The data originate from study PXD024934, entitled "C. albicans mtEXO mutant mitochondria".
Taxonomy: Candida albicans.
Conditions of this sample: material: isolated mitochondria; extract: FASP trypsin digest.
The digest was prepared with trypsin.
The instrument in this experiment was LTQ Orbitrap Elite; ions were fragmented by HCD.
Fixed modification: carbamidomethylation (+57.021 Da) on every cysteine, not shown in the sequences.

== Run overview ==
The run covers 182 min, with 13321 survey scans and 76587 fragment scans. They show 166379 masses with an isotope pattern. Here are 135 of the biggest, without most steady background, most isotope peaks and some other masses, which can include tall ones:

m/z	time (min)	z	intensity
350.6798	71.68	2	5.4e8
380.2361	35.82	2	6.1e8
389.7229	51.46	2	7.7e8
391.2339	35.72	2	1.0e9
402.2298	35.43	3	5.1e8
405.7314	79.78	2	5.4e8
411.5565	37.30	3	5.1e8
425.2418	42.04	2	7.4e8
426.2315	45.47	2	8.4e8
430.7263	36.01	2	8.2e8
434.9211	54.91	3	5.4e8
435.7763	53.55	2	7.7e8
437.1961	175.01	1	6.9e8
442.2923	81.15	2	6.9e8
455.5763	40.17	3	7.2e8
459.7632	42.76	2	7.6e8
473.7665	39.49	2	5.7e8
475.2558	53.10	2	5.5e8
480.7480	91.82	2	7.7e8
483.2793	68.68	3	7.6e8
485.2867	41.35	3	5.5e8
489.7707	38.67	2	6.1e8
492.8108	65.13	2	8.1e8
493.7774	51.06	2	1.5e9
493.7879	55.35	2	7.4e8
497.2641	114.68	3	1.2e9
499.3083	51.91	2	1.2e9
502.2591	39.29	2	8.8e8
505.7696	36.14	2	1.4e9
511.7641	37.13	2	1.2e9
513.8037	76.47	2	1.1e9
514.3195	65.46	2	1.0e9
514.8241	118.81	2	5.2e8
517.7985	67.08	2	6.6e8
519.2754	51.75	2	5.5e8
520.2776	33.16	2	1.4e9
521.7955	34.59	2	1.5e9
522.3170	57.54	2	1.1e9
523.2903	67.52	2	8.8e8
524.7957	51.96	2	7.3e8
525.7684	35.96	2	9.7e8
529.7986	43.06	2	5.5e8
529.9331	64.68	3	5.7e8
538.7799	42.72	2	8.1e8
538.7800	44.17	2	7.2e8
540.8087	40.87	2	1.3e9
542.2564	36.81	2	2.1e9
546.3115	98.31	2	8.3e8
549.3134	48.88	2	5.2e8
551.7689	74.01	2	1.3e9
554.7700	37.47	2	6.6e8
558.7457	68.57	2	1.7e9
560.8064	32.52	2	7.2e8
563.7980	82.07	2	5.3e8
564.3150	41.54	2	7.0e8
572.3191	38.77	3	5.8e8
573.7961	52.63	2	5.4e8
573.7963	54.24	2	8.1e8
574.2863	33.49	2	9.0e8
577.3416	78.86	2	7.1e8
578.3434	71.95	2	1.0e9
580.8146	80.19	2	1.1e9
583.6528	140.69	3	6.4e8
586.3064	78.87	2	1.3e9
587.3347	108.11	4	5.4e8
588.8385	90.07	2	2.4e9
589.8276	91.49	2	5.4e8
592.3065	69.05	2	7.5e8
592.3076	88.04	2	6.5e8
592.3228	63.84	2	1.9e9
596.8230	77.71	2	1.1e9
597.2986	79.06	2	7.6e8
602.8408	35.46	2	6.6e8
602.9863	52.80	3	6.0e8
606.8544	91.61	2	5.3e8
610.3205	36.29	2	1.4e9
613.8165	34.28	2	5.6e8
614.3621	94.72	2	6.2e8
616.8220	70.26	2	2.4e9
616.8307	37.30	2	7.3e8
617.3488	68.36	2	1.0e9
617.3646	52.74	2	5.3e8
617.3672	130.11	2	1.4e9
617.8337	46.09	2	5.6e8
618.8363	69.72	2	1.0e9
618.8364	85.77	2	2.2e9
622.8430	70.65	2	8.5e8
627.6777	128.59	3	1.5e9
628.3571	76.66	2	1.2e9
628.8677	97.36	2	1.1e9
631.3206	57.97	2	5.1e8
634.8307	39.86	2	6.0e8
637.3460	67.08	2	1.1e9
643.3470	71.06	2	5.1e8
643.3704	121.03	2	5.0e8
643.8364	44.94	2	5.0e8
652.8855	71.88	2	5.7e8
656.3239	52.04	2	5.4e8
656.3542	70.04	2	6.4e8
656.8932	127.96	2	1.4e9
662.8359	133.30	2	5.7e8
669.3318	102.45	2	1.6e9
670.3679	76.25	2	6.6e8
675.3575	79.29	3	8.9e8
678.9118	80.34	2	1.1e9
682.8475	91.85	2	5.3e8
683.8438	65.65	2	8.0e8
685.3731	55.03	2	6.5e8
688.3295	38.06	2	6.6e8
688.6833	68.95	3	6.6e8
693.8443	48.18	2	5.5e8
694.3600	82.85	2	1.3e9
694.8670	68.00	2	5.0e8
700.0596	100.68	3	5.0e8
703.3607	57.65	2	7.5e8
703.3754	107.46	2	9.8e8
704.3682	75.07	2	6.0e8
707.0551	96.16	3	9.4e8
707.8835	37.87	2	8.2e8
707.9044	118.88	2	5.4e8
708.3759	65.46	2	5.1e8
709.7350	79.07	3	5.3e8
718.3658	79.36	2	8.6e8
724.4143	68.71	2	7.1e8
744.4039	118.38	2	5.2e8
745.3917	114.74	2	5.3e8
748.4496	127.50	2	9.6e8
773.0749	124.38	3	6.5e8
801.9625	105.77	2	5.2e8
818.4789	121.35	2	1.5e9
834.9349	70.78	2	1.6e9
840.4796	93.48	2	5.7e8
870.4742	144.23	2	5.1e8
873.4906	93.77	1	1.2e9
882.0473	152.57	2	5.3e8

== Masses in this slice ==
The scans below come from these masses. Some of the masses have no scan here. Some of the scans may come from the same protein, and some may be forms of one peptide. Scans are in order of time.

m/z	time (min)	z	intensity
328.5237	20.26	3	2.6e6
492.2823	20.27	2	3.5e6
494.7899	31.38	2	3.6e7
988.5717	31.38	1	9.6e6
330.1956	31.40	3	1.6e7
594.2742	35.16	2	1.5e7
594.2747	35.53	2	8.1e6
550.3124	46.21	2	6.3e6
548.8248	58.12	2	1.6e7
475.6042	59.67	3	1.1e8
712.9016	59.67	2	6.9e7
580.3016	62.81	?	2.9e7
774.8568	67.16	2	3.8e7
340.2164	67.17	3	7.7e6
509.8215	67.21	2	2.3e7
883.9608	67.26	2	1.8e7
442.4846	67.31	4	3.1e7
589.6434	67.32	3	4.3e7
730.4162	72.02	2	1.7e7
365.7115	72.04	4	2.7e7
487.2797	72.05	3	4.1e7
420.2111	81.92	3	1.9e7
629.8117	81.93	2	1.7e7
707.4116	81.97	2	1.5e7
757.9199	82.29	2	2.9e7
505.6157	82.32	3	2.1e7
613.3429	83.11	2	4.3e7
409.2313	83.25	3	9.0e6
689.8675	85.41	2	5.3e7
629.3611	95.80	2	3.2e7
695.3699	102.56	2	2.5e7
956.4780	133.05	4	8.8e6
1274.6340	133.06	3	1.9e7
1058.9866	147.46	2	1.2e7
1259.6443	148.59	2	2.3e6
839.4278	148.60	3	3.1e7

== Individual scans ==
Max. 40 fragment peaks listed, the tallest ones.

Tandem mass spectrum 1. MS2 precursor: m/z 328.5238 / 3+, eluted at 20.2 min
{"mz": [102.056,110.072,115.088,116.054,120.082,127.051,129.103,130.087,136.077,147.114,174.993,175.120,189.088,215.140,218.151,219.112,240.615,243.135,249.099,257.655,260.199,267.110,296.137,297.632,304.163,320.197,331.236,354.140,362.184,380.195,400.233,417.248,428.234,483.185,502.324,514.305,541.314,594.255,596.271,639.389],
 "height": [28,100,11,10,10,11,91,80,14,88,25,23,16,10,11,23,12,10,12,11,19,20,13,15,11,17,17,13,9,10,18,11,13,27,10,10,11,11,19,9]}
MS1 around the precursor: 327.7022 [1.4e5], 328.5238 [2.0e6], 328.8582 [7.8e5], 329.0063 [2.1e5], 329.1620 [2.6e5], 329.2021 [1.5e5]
Assignment: KSEHELIK
Confidence: 99%
Not ruled out: none
From: Large ribosomal subunit protein mL67 (MHR1, Q5A2A2)
Matched peaks: 110.072 imm(H) | 129.103 y1-H2O | 147.114 y1 | 130.087 y1-NH3 | 102.056 imm(E) | 483.185 int. SEHE | 267.110 int. EH | 260.199 y2 | 320.197 y5²⁺ | 297.632 b5-NH3²⁺ | 428.234 y7²⁺ | 354.140 int. SEH | 249.099 int. EH-H2O | 594.255 b5-NH3 | 380.195 int. HEL | 215.140 int. EL-CO | 243.135 int. EL | 502.324 y4 | 362.184 int. HEL-H2O | 639.389 y5

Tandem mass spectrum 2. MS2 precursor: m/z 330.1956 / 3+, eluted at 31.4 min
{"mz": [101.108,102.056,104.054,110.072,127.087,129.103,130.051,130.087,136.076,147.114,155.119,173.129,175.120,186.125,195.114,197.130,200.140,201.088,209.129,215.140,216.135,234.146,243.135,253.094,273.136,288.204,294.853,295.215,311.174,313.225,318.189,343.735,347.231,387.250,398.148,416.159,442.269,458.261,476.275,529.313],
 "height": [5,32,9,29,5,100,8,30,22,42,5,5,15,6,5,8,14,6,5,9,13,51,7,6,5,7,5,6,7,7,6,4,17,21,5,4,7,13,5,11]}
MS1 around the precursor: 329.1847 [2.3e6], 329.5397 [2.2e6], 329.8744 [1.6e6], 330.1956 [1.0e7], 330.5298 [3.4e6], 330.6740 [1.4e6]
Assignment: AKIEAELSK
Confidence: 99%
Not ruled out: none
From: 14-3-3 protein homolog (BMH1, O42766)
Matched peaks: 129.103 y1-H2O | 234.146 y2 | 147.114 y1 | 102.056 imm(E) | 130.087 y1-NH3 | 347.231 y3 | 200.140 b2 | 458.261 y4-H2O | 216.135 y2-H2O | 313.225 b3 | 442.269 b4 | 295.215 b3-H2O | 476.275 y4 | 101.108 imm(K)

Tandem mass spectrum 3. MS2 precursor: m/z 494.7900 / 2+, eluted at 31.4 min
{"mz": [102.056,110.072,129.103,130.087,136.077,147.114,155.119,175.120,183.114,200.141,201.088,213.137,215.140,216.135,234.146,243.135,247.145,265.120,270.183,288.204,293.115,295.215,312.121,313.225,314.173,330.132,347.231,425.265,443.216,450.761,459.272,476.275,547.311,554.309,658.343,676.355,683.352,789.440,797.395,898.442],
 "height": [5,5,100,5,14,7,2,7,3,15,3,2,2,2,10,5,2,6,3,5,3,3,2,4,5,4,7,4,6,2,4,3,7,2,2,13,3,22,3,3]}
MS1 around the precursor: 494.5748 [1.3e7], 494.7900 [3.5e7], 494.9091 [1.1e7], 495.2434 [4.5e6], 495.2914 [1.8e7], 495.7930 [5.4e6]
Same neutral mass as scan 2, at another charge and at about the same time. Recurring here: scan 2's b2, b3, y1, y2, y3 and y4.
Assignment: AKIEAELSK
Confidence: 99%
Not ruled out: none
From: 14-3-3 protein homolog (BMH1, O42766)
Matched peaks: 129.103 y1-H2O | 789.440 y7 | 200.141 b2 | 676.355 y6 | 234.146 y2 | 147.114 y1 | 347.231 y3 | 547.311 y5 | 443.216 int. IEAE | 102.056 imm(E) | 314.173 int. IEA | 130.087 y1-NH3 | 459.272 y8²⁺ | 313.225 b3 | 330.132 int. EAE | 295.215 b3-H2O | 183.114 b2-NH3 | 476.275 y4 | 658.343 y6-H2O | 216.135 y2-H2O | 450.761 y8-NH3²⁺ | 312.121 int. EAE-H2O

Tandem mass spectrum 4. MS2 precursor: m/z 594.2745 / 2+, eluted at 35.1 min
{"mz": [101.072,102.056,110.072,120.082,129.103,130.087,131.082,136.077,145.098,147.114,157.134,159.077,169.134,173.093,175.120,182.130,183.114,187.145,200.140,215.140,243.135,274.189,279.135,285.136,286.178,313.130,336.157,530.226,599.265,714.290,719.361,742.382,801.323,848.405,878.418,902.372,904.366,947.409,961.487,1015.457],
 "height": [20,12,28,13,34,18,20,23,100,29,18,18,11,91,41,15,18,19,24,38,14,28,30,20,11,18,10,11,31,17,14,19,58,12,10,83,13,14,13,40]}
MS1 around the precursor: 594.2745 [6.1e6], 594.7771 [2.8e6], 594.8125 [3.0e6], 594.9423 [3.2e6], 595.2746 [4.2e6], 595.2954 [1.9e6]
Assignment: TALTSDCTYR
Confidence: 99%
Not ruled out: none
From: NADH-ubiquinone oxidoreductase chain 4 (NAD4, Q9B8C8)
Matched peaks: 145.098 a2 | 173.093 b2 | 902.372 y7 | 801.323 y6 | 175.120 y1 | 1015.457 y8 | 215.140 int. LT | 599.265 y4 | 136.077 imm(Y) | 187.145 int. LT-CO | 714.290 y5 | 286.178 b3

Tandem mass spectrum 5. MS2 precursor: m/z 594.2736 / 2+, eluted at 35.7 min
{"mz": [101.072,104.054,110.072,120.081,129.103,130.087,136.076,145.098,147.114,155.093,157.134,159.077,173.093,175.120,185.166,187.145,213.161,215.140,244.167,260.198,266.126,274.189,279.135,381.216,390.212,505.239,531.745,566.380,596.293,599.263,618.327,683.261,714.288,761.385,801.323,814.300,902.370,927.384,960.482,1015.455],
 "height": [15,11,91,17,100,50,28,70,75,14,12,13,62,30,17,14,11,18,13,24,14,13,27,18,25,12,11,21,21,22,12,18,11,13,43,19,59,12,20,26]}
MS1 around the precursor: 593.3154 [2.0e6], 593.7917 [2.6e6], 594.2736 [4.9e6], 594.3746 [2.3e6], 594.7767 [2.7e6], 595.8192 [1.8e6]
Same precursor as scan 4. The peaks in common include scan 4's b2, y1, y4, y5, y6, y7 and y8.
Assignment: TALTSDCTYR
Confidence: 99%
Not ruled out: none
From: NADH-ubiquinone oxidoreductase chain 4 (NAD4, Q9B8C8)
Matched peaks: 145.098 a2 | 173.093 b2 | 902.370 y7 | 801.323 y6 | 175.120 y1 | 136.076 imm(Y) | 1015.455 y8 | 599.263 y4 | 714.288 y5

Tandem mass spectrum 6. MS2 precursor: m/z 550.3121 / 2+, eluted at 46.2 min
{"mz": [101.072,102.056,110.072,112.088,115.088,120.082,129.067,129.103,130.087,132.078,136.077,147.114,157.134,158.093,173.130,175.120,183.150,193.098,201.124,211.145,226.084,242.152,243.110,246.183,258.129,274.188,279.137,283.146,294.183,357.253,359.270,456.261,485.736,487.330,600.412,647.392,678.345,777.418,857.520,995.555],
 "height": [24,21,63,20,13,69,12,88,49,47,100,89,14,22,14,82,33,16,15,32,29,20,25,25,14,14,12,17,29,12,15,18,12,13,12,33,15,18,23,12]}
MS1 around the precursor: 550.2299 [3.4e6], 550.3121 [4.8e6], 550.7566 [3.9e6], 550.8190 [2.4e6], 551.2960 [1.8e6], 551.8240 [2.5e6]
Assignment: NQEQLQIVK
Confidence: 99%
Not ruled out: none
From: Prefoldin subunit 3 (CAALFM_C305120CA, A0A1D8PK48)
Matched peaks: 147.114 y1 | 129.103 y1-H2O | 130.087 y1-NH3 | 226.084 b2-NH3 | 243.110 b2 | 246.183 y2 | 101.072 imm(Q) | 857.520 y7 | 102.056 imm(E) | 359.270 y3 | 487.330 y4 | 600.412 y5

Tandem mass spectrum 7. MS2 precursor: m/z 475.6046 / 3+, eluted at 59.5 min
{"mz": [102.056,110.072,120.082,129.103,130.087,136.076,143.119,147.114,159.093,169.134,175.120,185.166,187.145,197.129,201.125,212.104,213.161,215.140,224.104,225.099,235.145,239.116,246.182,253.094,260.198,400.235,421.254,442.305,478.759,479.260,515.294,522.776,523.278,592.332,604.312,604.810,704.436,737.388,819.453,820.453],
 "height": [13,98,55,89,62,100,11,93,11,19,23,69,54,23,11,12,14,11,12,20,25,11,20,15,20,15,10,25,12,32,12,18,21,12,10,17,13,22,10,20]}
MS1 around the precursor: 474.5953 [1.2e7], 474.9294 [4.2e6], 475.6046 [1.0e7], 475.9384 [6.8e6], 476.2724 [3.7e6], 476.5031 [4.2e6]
Assignment: NPAISTHYVPVVK
Confidence: 99%
Not ruled out: none
From: Dolichyl-diphosphooligosaccharide--protein glycosyltransferase subunit delta (CAALFM_C103600WA, Q5AHZ2)
Matched peaks: 136.076 imm(Y) | 110.072 imm(H) | 147.114 y1 | 129.103 y1-H2O | 130.087 y1-NH3 | 442.305 y4 | 246.182 y2 | 704.436 y6 | 212.104 b2 | 515.294 y9²⁺ | 421.254 y7²⁺

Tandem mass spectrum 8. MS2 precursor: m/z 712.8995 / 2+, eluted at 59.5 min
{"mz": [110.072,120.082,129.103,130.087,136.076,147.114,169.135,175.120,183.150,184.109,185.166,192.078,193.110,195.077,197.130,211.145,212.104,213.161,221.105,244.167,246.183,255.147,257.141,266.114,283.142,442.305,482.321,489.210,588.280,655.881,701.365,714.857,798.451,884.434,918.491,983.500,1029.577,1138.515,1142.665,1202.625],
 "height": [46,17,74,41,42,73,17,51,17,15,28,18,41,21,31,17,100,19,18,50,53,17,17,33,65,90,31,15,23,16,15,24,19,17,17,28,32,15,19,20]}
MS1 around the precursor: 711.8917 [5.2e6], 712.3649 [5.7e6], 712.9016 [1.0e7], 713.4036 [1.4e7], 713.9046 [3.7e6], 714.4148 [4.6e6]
The same neutral mass as scan 7, at another charge and at about the same time. The peaks in common include that scan's b2, y1, y2 and y4.
Assignment: NPAISTHYVPVVK
Confidence: 99%
Not ruled out: none
From: Dolichyl-diphosphooligosaccharide--protein glycosyltransferase subunit delta (CAALFM_C103600WA, Q5AHZ2)
Matched peaks: 212.104 b2 | 442.305 y4 | 129.103 y1-H2O | 147.114 y1 | 283.142 b3 | 246.183 y2 | 110.072 imm(H) | 136.076 imm(Y) | 130.087 y1-NH3 | 266.114 b3-NH3 | 1029.577 y9 | 197.130 int. VP | 983.500 b9 | 195.077 b2-NH3 | 1142.665 y10 | 169.135 int. VP-CO | 255.147 a3 | 884.434 b8 | 655.881 y12²⁺ | 184.109 a2 | 489.210 int. STHY

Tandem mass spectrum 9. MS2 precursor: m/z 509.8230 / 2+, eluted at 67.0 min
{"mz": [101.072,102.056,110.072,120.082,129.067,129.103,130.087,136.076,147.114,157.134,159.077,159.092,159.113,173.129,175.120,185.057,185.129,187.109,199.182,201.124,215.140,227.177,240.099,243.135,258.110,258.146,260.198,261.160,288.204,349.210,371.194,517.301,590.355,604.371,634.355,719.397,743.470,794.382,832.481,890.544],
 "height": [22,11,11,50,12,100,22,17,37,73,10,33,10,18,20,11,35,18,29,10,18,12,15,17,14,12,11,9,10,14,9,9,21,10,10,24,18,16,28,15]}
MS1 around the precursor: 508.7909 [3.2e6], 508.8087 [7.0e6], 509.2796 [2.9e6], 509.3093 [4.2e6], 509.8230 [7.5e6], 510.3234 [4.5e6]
Assignment: KFLIEQLK
Confidence: 99%
Not ruled out: none
From: Large ribosomal subunit protein mL67 (MHR1, Q5A2A2)
Matched peaks: 129.103 y1-H2O | 120.082 imm(F) | 147.114 y1 | 101.072 imm(Q) | 130.087 y1-NH3 | 743.470 y6 | 890.544 y7 | 102.056 imm(E) | 260.198 y2 | 517.301 y4
Probable second peptide in the scan: ALLELQTTK (2+, m/z 508.81): 185.129 b2 | 349.210 y3 | 590.355 y5 | 719.397 y6 | 832.481 y7

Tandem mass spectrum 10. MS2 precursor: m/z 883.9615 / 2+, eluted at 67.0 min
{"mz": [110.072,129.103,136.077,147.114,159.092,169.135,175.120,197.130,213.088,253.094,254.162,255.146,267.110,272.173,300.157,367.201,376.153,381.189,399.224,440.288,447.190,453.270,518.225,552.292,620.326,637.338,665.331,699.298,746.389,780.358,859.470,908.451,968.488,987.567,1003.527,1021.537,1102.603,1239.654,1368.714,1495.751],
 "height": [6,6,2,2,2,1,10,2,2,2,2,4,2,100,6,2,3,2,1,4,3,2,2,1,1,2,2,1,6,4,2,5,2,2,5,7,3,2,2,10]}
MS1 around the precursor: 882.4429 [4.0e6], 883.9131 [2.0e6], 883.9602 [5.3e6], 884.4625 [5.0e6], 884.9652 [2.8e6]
Assignment: ADLVEHDKLPVYDPR
Confidence: 99%
Not ruled out: none
From: Large ribosomal subunit protein mL67 (MHR1, Q5A2A2)
Matched peaks: 272.173 y2 | 1495.751 b13 | 175.120 y1 | 1021.537 b9 | 110.072 imm(H) | 746.389 y6 | 300.157 b3 | 908.451 b8 | 1003.527 b9-H2O | 780.358 b7 | 255.146 y2-NH3 | 376.153 int. YDP | 1102.603 y9 | 1239.654 y10 | 859.470 y7 | 987.567 y8 | 213.088 int. DP | 637.338 a6 | 253.094 int. HD | 197.130 int. PV | 136.077 imm(Y) | 665.331 b6 | 267.110 int. EH | 254.162 y2-H2O | 381.189 int. HDK | 399.224 b4 | 620.326 y10²⁺ | 169.135 int. PV-CO

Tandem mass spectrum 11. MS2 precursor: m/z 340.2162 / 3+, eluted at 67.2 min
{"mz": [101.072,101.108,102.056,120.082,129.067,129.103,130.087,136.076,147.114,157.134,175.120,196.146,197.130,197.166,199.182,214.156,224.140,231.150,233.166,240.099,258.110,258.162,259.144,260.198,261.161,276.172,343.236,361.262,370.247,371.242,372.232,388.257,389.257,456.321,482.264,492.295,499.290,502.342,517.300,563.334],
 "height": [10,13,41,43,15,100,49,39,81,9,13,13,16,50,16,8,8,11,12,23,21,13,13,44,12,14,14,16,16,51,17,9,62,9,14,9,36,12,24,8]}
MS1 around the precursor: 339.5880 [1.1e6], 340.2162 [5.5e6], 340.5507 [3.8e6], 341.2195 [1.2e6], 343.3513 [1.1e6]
Same neutral mass as scan 9, in a different charge state and at about the same time. The peaks in common include that scan's y1, y2 and y4.
Assignment: KFLIEQLK
Confidence: 99%
Not ruled out: none
From: Large ribosomal subunit protein mL67 (MHR1, Q5A2A2)
Matched peaks: 129.103 y1-H2O | 147.114 y1 | 389.257 b3 | 371.242 b3-H2O | 130.087 y1-NH3 | 260.198 y2 | 120.082 imm(F) | 102.056 imm(E) | 499.290 y4-H2O | 517.300 y4 | 240.099 int. EQ-H2O | 258.110 int. EQ | 370.247 y3-H2O | 361.262 a3 | 276.172 b2 | 258.162 b2-H2O | 259.144 b2-NH3 | 101.108 a1 | 233.166 int. FL-CO | 502.342 b4 | 261.161 int. FL | 101.072 imm(Q) | 388.257 y3

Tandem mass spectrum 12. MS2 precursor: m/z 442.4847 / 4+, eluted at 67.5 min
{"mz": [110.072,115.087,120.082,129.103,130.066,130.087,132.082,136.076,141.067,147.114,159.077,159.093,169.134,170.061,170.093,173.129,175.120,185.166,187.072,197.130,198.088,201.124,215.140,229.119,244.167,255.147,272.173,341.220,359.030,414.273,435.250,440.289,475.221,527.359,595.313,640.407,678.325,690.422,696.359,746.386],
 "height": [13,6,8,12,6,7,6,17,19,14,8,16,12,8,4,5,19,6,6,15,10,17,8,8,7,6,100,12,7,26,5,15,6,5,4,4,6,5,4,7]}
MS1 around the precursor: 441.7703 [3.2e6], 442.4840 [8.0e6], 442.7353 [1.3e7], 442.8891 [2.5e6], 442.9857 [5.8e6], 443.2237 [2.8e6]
Same neutral mass as scan 10, at another charge and at about the same time. The peaks in common include that scan's y1, y2 and y6.
Assignment: ADLVEHDKLPVYDPR
Confidence: 90%
Not ruled out: none
From: Large ribosomal subunit protein mL67 (MHR1, Q5A2A2)
Matched peaks: 272.173 y2 | 175.120 y1 | 136.076 imm(Y) | 110.072 imm(H) | 159.077 a2 | 746.386 y6 | 475.221 int. PVYD | 187.072 b2 | 255.147 y2-NH3

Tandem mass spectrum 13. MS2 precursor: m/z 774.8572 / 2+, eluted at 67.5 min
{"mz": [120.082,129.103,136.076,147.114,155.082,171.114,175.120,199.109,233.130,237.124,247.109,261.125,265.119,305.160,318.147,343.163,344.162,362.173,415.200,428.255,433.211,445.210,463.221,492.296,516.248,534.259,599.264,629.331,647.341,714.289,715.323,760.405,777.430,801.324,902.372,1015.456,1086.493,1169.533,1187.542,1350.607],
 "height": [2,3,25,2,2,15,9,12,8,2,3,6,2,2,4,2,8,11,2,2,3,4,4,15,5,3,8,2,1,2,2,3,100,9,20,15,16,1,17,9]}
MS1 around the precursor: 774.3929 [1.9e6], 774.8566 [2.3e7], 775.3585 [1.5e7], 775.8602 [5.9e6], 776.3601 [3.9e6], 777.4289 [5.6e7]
Compared with scan 4, this peptide measures about 361.17 Da heavier. The peaks in common include scan 4's y1, y4, y5, y6, y7 and y8. Shifted by that mass: that scan's b2 to 534.259 (b5 here), b3 to 647.341 (b6 here).
Assignment: TPYTALTSDCTYR
Confidence: 99%
Not ruled out: none
From: NADH-ubiquinone oxidoreductase chain 4 (NAD4, Q9B8C8)
Matched peaks: 136.076 imm(Y) | 902.372 y7 | 1187.542 y10 | 1086.493 y9 | 1015.456 y8 | 171.114 a2 | 199.109 b2 | 362.173 b3 | 801.324 y6 | 1350.607 y11 | 175.120 y1 | 599.264 y4 | 344.162 b3-H2O | 233.130 int. PY-CO | 261.125 int. PY | 516.248 b5-H2O | 463.221 b4 | 445.210 b4-H2O | 534.259 b5 | 433.211 int. PYTA | 247.109 int. YT-H2O | 237.124 int. YT-CO | 714.289 y5 | 265.119 int. YT | 715.323 y12-H2O²⁺ | 629.331 b6-H2O | 1169.533 y10-H2O | 647.341 b6

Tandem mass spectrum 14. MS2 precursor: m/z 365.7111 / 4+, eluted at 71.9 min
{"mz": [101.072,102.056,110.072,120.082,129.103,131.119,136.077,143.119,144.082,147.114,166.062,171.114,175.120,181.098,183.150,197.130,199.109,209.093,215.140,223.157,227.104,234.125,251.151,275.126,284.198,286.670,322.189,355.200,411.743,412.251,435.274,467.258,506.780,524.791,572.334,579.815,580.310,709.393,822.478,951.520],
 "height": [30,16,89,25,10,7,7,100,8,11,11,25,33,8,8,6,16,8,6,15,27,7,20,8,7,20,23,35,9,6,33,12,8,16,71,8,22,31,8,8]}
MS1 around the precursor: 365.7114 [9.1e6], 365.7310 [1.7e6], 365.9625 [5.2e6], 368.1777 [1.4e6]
Assignment: IGIQPEIHHIFR
Confidence: 99%
Not ruled out: none
From: Dolichyl-diphosphooligosaccharide--protein glycosyltransferase subunit delta (CAALFM_C103600WA, Q5AHZ2)
Matched peaks: 143.119 a2 | 110.072 imm(H) | 572.334 y4 | 355.200 y5²⁺ | 435.274 y3 | 175.120 y1 | 709.393 y5 | 101.072 imm(Q) | 227.104 int. PE | 120.082 imm(F) | 171.114 b2 | 322.189 y2 | 580.310 y9-NH3²⁺ | 251.151 int. IH | 286.670 y4²⁺ | 199.109 int. PE-CO | 524.791 y8²⁺ | 102.056 imm(E) | 223.157 int. IH-CO | 467.258 y7-H2O²⁺ | 411.743 y6²⁺ | 822.478 y6 | 275.126 int. HH | 579.815 y9-H2O²⁺ | 209.093 int. PE-H2O | 951.520 y7 | 284.198 b3

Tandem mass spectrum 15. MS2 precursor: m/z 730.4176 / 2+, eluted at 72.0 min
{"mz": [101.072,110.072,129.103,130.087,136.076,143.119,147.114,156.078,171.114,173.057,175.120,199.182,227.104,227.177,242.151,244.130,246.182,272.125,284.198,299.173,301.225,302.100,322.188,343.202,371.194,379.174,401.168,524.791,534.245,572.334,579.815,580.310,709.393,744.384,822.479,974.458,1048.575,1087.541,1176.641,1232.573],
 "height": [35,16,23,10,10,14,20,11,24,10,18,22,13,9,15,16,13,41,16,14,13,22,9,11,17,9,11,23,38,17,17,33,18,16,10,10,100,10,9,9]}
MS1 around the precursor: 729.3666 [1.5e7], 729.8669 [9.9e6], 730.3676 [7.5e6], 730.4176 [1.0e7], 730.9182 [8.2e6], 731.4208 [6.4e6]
The same neutral mass as scan 14, at another charge and at about the same time. Recurring here: scan 14's b2, b3, y1, y2, y4, y5, y6 and y8²⁺.
Assignment: IGIQPEIHHIFR
Confidence: 99%
Not ruled out: none
From: Dolichyl-diphosphooligosaccharide--protein glycosyltransferase subunit delta (CAALFM_C103600WA, Q5AHZ2)
Matched peaks: 1048.575 y8 | 101.072 imm(Q) | 580.310 y9-NH3²⁺ | 171.114 b2 | 524.791 y8²⁺ | 709.393 y5 | 175.120 y1 | 572.334 y4 | 579.815 y9-H2O²⁺ | 110.072 imm(H) | 284.198 b3 | 242.151 int. IQ | 299.173 int. GIQ | 143.119 a2 | 227.104 int. PE | 822.479 y6 | 322.188 y2 | 1176.641 y9

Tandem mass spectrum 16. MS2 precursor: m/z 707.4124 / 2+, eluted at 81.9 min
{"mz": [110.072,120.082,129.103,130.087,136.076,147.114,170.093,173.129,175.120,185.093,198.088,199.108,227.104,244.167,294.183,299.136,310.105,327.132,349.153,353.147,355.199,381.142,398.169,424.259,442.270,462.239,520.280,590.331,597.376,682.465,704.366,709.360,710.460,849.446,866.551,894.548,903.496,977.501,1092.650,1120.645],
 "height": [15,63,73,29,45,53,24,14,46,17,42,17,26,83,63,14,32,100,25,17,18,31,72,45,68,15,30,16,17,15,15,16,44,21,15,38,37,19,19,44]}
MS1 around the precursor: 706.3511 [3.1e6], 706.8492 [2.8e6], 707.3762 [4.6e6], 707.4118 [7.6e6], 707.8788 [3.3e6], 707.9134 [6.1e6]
Assignment: RLVEVLPSPEFK
Confidence: 90%
Not ruled out: none
From: Dolichyl-diphosphooligosaccharide--protein glycosyltransferase subunit delta (CAALFM_C103600WA, Q5AHZ2)
Matched peaks: 129.103 y1-H2O | 120.082 imm(F) | 294.183 y2 | 147.114 y1 | 710.460 b6 | 1120.645 b10 | 894.548 b8 | 520.280 y4 | 130.087 y1-NH3 | 1092.650 a10 | 597.376 b5 | 704.366 y6 | 866.551 a8 | 682.465 a6

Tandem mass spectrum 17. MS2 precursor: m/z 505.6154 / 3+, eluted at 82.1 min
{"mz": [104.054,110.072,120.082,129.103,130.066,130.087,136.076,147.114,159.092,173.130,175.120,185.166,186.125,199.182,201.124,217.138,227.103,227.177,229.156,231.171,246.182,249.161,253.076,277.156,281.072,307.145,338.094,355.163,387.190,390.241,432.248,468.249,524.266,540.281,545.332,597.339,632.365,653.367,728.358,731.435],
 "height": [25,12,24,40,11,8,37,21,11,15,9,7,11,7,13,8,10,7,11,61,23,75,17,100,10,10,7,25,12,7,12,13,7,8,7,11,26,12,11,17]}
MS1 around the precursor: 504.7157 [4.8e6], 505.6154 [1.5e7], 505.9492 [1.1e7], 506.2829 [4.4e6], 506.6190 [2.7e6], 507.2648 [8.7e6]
Assignment: GKPEQIMVSLADVK
Confidence: 99%
Not ruled out: none
From: Dolichyl-diphosphooligosaccharide--protein glycosyltransferase subunit delta (CAALFM_C103600WA, Q5AHZ2)
Matched peaks: 129.103 y1-H2O | 632.365 y6 | 104.054 imm(M) | 355.163 int. PEQ | 246.182 y2 | 147.114 y1 | 731.435 y7 | 468.249 int. PEQI | 432.248 y4 | 653.367 b6 | 387.190 int. SLAD | 186.125 b2 | 229.156 y2-NH3 | 540.281 b5 | 130.087 y1-NH3 | 545.332 y5

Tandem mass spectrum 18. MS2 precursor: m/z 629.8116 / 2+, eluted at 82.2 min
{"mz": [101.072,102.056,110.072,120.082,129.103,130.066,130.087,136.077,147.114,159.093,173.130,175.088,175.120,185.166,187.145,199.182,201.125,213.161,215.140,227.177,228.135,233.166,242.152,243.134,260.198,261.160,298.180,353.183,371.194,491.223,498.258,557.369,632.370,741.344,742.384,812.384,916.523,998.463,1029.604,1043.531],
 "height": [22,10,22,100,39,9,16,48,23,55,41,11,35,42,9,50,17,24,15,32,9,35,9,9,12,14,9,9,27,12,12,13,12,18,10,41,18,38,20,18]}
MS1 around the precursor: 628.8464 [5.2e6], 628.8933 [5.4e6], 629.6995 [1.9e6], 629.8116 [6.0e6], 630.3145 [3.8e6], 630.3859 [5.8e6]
Assignment: IFWANEWHR
Confidence: 99%
Not ruled out: none
From: Large ribosomal subunit protein mL67 (MHR1, Q5A2A2)
Matched peaks: 120.082 imm(F) | 159.093 imm(W) | 812.384 y6 | 998.463 y7 | 175.120 y1 | 233.166 a2 | 110.072 imm(H) | 741.344 y5 | 261.160 b2 | 491.223 y7-NH3²⁺ | 498.258 y3 | 102.056 imm(E)

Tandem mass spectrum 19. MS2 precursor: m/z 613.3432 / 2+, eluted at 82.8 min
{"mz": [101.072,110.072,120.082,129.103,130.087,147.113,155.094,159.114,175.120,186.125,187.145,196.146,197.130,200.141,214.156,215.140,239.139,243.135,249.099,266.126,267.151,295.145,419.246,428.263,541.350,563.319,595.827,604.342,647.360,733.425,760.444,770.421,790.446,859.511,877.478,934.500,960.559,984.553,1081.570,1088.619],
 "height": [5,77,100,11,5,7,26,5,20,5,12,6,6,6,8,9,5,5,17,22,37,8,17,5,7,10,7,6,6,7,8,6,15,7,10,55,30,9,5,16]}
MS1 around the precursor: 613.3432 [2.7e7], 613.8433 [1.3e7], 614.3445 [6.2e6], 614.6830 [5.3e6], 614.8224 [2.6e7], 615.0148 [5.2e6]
Assignment: HQTVLLDIMR
Confidence: 99%
Not ruled out: none
From: Large ribosomal subunit protein mL67 (MHR1, Q5A2A2)
Matched peaks: 110.072 imm(H) | 960.559 y8 | 266.126 b2 | 175.120 y1 | 419.246 y3 | 249.099 b2-NH3 | 1088.619 y9 | 760.444 y6 | 859.511 y7 | 647.360 y5 | 604.342 p-H2O²⁺ | 101.072 imm(Q)

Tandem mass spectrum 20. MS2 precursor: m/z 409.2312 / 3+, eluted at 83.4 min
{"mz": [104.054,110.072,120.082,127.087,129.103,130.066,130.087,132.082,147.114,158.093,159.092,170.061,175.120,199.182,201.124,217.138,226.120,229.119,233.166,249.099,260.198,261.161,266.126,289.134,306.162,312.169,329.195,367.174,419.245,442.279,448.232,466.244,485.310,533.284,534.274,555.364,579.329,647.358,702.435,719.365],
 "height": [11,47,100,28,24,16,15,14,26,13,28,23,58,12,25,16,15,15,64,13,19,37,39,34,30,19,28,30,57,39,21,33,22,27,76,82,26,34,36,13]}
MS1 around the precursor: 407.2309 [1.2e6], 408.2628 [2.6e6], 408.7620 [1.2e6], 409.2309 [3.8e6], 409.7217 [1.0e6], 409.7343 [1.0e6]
Same neutral mass as scan 19, in a different charge state. The peaks in common include scan 19's b2, y1, y3 and y5.
Assignment: HQTVLLDIMR
Confidence: 99%
Not ruled out: none
From: Large ribosomal subunit protein mL67 (MHR1, Q5A2A2)
Matched peaks: 534.274 y4 | 175.120 y1 | 419.245 y3 | 110.072 imm(H) | 266.126 b2 | 647.358 y5 | 289.134 y2-NH3 | 466.244 b4 | 306.162 y2 | 367.174 b3 | 579.329 b5 | 201.124 int. TV | 448.232 b4-H2O | 229.119 int. LD | 249.099 b2-NH3 | 158.093 y1-NH3 | 104.054 imm(M)

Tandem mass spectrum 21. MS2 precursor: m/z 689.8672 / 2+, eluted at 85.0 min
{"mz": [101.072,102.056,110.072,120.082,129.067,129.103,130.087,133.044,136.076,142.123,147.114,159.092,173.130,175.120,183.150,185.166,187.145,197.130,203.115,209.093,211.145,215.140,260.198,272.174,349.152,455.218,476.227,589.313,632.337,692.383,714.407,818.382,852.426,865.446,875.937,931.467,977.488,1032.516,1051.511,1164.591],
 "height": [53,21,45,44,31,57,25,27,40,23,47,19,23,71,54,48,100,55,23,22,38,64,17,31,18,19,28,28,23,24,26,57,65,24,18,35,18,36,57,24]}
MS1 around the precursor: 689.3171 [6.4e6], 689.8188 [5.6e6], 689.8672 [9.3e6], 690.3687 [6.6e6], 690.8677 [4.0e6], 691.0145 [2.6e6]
Assignment: ITLGEFNTQEVK
Confidence: 90%
Not ruled out: none
From: Dolichyl-diphosphooligosaccharide--protein glycosyltransferase subunit delta (CAALFM_C103600WA, Q5AHZ2)
Matched peaks: 187.145 a2 | 215.140 b2 | 1051.511 y9 | 129.103 y1-H2O | 197.130 b2-H2O | 101.072 imm(Q) | 147.114 y1 | 120.082 imm(F) | 130.087 y1-NH3 | 1164.591 y10 | 865.446 y7 | 102.056 imm(E)
Probable second peptide in the scan: GAGCTINDIWDR (2+, m/z 689.32): 129.067 b2 | 175.120 y1 | 476.227 y3 | 589.313 y4 | 818.382 y6 | 931.467 y7 | 1032.516 y8

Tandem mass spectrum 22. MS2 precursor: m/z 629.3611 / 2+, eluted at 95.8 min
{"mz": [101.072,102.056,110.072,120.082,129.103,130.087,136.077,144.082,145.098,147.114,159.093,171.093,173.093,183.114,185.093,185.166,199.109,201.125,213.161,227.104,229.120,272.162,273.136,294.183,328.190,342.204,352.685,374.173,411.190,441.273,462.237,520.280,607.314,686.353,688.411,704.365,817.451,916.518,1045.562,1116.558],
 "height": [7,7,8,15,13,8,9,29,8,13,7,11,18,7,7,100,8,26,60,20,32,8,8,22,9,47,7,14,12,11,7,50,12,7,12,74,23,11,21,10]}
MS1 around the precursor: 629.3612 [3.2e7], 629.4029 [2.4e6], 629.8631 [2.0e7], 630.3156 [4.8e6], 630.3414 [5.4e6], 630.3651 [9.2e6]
Against scan 16, this peptide measures about 156.10 Da lighter. Shared peaks include scan 16's y1, y2, y4 and y6. Moved by the same mass: scan 16's b5 to 441.273 (b4 here).
Assignment: LVEVLPSPEFK
Confidence: 99%
Not ruled out: none
From: Dolichyl-diphosphooligosaccharide--protein glycosyltransferase subunit delta (CAALFM_C103600WA, Q5AHZ2)
Matched peaks: 185.166 a2 | 704.365 y6 | 213.161 b2 | 520.280 y4 | 342.204 b3 | 229.120 int. VE | 201.125 int. VE-CO | 817.451 y7 | 294.183 y2 | 1045.562 y9 | 227.104 int. PE | 120.082 imm(F) | 374.173 int. PEF | 129.103 y1-H2O | 147.114 y1 | 607.314 y5 | 411.190 int. PSPE | 916.518 y8 | 441.273 b4 | 328.190 int. VEV | 130.087 y1-NH3 | 199.109 int. PE-CO | 352.685 y6²⁺ | 686.353 y6-H2O | 185.093 int. PS | 102.056 imm(E)

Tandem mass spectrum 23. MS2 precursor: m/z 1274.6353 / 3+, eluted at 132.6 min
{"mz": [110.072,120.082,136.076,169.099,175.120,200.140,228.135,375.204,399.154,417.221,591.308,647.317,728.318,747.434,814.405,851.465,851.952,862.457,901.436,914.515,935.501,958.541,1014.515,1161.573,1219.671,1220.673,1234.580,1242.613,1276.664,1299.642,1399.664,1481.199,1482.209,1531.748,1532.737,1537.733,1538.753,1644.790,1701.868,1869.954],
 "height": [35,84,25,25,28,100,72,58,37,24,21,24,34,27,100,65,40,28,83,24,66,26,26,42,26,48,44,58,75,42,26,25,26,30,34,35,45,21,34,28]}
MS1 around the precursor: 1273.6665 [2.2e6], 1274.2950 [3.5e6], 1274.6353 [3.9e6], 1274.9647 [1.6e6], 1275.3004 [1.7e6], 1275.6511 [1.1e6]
Assignment: NLFSGQVLYSQVPAYHENQINQQFLSPNWQNR via the M+2 peak
Confidence: 90%
Not ruled out: none
From: Large ribosomal subunit protein mL67 (MHR1, Q5A2A2)
Matched peaks: 200.140 a2 | 814.405 y6 | 120.082 imm(F) | 901.436 y7 | 228.135 b2 | 375.204 b3 | 1242.613 y20²⁺ | 1161.573 y9 | 1537.733 y25²⁺ | 110.072 imm(H) | 1531.748 y12 | 175.120 y1 | 1014.515 y8 | 1399.664 y23²⁺ | 136.076 imm(Y) | 169.099 int. PA | 1481.199 y24²⁺ | 417.221 y3 | 647.317 b6

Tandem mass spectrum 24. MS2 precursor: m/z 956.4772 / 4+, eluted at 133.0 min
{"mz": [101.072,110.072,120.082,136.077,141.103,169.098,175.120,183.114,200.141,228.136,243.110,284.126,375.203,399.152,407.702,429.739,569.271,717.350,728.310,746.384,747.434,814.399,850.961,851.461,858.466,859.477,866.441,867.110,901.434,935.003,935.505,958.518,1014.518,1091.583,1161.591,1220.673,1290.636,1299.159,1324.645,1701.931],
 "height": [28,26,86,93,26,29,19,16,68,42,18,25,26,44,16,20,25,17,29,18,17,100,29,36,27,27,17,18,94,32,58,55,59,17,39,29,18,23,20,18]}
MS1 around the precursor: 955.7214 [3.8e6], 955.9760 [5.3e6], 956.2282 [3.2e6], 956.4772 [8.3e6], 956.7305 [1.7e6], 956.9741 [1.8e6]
Assignment: NLFSGQVLYSQVPAYHENQINQQFLSPNWQNR via the M+3 peak
Confidence: 55%
Not ruled out: NLFSGQVLYSQVPAYHENQINQQ[Deamidated]FLSPNWQNR via the M+2 peak (15%); NLFSGQVLYSQVPAYHENQIN[Deamidated]QQFLSPNWQNR via the M+2 peak (5%); NLFSGQVLYSQVPAYHEN[Deamidated]QINQQFLSPNWQNR via the M+2 peak (5%)
From: Large ribosomal subunit protein mL67 (MHR1, Q5A2A2)
Matched peaks for the leading candidate: 814.399 y6 | 901.434 y7 | 136.077 imm(Y) | 120.082 imm(F) | 200.141 a2 | 1014.518 y8 | 228.136 b2 | 1161.591 y9 | 169.098 int. PA | 101.072 imm(Q) | 859.477 b8 | 375.203 b3 | 141.103 int. PA-CO | 110.072 imm(H) | 175.120 y1 | 243.110 int. NQ | 746.384 b7 | 717.350 y5 | 407.702 y6²⁺

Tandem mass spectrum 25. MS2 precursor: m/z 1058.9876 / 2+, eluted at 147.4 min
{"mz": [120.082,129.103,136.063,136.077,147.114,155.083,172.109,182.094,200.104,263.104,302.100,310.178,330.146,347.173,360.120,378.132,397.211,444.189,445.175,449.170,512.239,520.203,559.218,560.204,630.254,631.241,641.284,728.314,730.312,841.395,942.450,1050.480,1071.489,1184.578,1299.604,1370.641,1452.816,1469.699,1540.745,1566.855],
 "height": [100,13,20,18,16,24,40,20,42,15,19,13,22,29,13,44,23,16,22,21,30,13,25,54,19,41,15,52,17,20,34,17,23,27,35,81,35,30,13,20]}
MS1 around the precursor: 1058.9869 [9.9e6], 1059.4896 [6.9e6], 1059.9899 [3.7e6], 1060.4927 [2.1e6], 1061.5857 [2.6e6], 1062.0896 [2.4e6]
Assignment: QAFDDAVADLETLSEDSYK
Confidence: 99%
Not ruled out: none
From: 14-3-3 protein homolog (BMH1, O42766)
Matched peaks: 120.082 imm(F) | 1370.641 y12 | 560.204 b5-NH3 | 728.314 y6 | 378.132 int. FDD | 200.104 b2 | 631.241 b6-NH3 | 172.109 a2 | 1299.604 y11 | 942.450 y8 | 1469.699 y13 | 512.239 y4 | 347.173 b3 | 1184.578 y10 | 559.218 b5-H2O | 397.211 y3 | 1071.489 y9 | 330.146 b3-NH3 | 445.175 b4-NH3 | 449.170 int. AFDD | 182.094 b2-H2O | 841.395 y7 | 302.100 int. DDA | 630.254 b6-H2O | 136.077 imm(Y) | 1050.480 p-NH3²⁺ | 730.312 b7-NH3 | 147.114 y1 | 444.189 b4-H2O | 263.104 int. FD | 641.284 y5 | 1540.745 y14 | 310.178 y2 | 129.103 y1-H2O

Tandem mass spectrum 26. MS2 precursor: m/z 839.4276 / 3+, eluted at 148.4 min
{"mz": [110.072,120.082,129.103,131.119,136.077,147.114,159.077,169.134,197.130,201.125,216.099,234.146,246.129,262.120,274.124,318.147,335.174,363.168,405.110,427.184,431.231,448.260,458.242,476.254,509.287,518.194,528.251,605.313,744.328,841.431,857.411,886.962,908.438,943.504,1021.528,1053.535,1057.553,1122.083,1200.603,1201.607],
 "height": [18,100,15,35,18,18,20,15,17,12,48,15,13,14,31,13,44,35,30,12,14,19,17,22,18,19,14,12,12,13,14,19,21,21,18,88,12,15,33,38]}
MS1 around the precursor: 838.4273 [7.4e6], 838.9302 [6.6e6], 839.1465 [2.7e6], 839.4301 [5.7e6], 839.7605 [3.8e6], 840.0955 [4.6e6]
Assignment: ICEDILSVLSDHLITSAQTGESK
Confidence: 90%
Not ruled out: none
From: 14-3-3 protein homolog (BMH1, O42766)
Matched peaks: 274.124 b2 | 405.110 int. CED | 908.438 y9 | 943.504 y18²⁺ | 886.962 y17²⁺ | 518.194 b4 | 110.072 imm(H) | 1021.528 y10 | 147.114 y1 | 129.103 y1-H2O | 234.146 y2 | 1122.083 y21²⁺ | 246.129 a2 | 1057.553 y20²⁺
Probable second peptide in the scan: TGGFLFPVLSESYMK (2+, m/z 838.43): 159.077 b2 | 216.099 b3 | 363.168 b4 | 476.254 b5 | 528.251 y4 | 744.328 y6 | 857.411 y7 | 1053.535 y9 | 1200.603 y10

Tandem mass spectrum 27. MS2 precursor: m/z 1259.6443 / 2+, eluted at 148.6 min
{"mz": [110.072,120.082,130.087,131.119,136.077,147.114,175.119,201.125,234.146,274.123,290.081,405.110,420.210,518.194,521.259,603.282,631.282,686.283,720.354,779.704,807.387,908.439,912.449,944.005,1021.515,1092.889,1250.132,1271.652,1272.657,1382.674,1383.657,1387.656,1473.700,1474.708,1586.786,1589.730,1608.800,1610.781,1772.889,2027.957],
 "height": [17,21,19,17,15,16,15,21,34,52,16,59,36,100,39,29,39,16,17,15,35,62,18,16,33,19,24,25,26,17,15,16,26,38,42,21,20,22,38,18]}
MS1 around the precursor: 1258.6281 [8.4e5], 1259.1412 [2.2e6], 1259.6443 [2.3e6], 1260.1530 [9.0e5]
Assignment: ICEDILSVLSDHLITSAQTGESK via the M+2 peak
Confidence: 99%
Not ruled out: none
From: 14-3-3 protein homolog (BMH1, O42766)
Matched peaks: 518.194 b4 | 908.439 y9 | 405.110 int. CED | 274.123 b2 | 1586.786 y15 | 631.282 b5 | 521.259 y5 | 1474.708 y14 isotope | 1772.889 y17 | 420.210 y4 | 807.387 y8 | 234.146 y2 | 1021.515 y10 | 603.282 a5 | 1272.657 y12 isotope | 1473.700 y14 | 1271.652 y12 | 1250.132 p-NH3²⁺ | 201.125 int. LS | 1608.800 b14 | 130.087 y1-NH3 | 912.449 b8-H2O | 720.354 y7 | 1382.674 b12 | 110.072 imm(H) | 290.081 int. CE | 147.114 y1

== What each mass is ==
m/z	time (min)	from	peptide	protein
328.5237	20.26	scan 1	KSEHELIK	MHR1
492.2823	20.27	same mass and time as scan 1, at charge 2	KSEHELIK	MHR1
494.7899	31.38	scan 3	AKIEAELSK	BMH1
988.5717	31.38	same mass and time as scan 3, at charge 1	AKIEAELSK	BMH1
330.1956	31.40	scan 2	AKIEAELSK	BMH1
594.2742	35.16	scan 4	TALTSDCTYR	NAD4
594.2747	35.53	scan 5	TALTSDCTYR	NAD4
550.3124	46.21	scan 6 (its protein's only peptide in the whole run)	NQEQLQIVK	Prefoldin subunit 3 (A0A1D8PK48) (rests on one peptide)
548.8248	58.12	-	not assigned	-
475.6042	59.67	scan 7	NPAISTHYVPVVK	CAALFM_C103600WA
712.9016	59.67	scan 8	NPAISTHYVPVVK	CAALFM_C103600WA
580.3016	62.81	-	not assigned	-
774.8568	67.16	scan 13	TPYTALTSDCTYR	NAD4
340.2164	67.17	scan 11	KFLIEQLK	MHR1
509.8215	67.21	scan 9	KFLIEQLK	MHR1
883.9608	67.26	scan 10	ADLVEHDKLPVYDPR	MHR1
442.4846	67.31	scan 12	ADLVEHDKLPVYDPR	MHR1
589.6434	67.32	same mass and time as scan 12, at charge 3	ADLVEHDKLPVYDPR	MHR1
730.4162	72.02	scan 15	IGIQPEIHHIFR	CAALFM_C103600WA
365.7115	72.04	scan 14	IGIQPEIHHIFR	CAALFM_C103600WA
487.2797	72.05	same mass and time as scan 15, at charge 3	IGIQPEIHHIFR	CAALFM_C103600WA
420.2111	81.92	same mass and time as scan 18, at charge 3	IFWANEWHR	MHR1
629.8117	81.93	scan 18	IFWANEWHR	MHR1
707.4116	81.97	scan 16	RLVEVLPSPEFK	CAALFM_C103600WA
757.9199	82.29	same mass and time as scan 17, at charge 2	GKPEQIMVSLADVK	CAALFM_C103600WA
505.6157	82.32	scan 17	GKPEQIMVSLADVK	CAALFM_C103600WA
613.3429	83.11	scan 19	HQTVLLDIMR	MHR1
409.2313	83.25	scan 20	HQTVLLDIMR	MHR1
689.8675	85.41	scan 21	ITLGEFNTQEVK	CAALFM_C103600WA
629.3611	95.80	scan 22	LVEVLPSPEFK	CAALFM_C103600WA
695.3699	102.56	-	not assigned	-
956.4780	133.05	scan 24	NLFSGQVLYSQVPAYHENQINQQFLSPNWQNR via the M+3 peak (uncertain)	MHR1
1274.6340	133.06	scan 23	NLFSGQVLYSQVPAYHENQINQQFLSPNWQNR via the M+2 peak	MHR1
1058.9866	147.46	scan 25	QAFDDAVADLETLSEDSYK	BMH1
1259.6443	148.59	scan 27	ICEDILSVLSDHLITSAQTGESK via the M+2 peak	BMH1
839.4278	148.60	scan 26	ICEDILSVLSDHLITSAQTGESK	BMH1

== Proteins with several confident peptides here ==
- Scans 1, 9, 10, 11, 12, 18, 19, 20, 23 and 24: 6 peptides of Large ribosomal subunit protein mL67 (MHR1, Q5A2A2). These scans cover residues 13-20, 34-41, 53-84, 173-181 and 189-213 of its 239 residues.
- Scans 2, 3, 25, 26 and 27: 3 peptides of 14-3-3 protein homolog (BMH1, O42766). These scans cover residues 88-119 and 198-216 of its 264 residues.
- Scans 4, 5 and 13: 2 peptides of NADH-ubiquinone oxidoreductase chain 4 (NAD4, Q9B8C8). These scans cover residues 405-417 of its 464 residues.
- Scans 7, 8, 14, 15, 16, 17, 21 and 22: 6 peptides of Dolichyl-diphosphooligosaccharide--protein glycosyltransferase subunit delta (CAALFM_C103600WA, Q5AHZ2). These scans cover residues 33-44, 66-92, 133-144 and 155-166 of its 275 residues.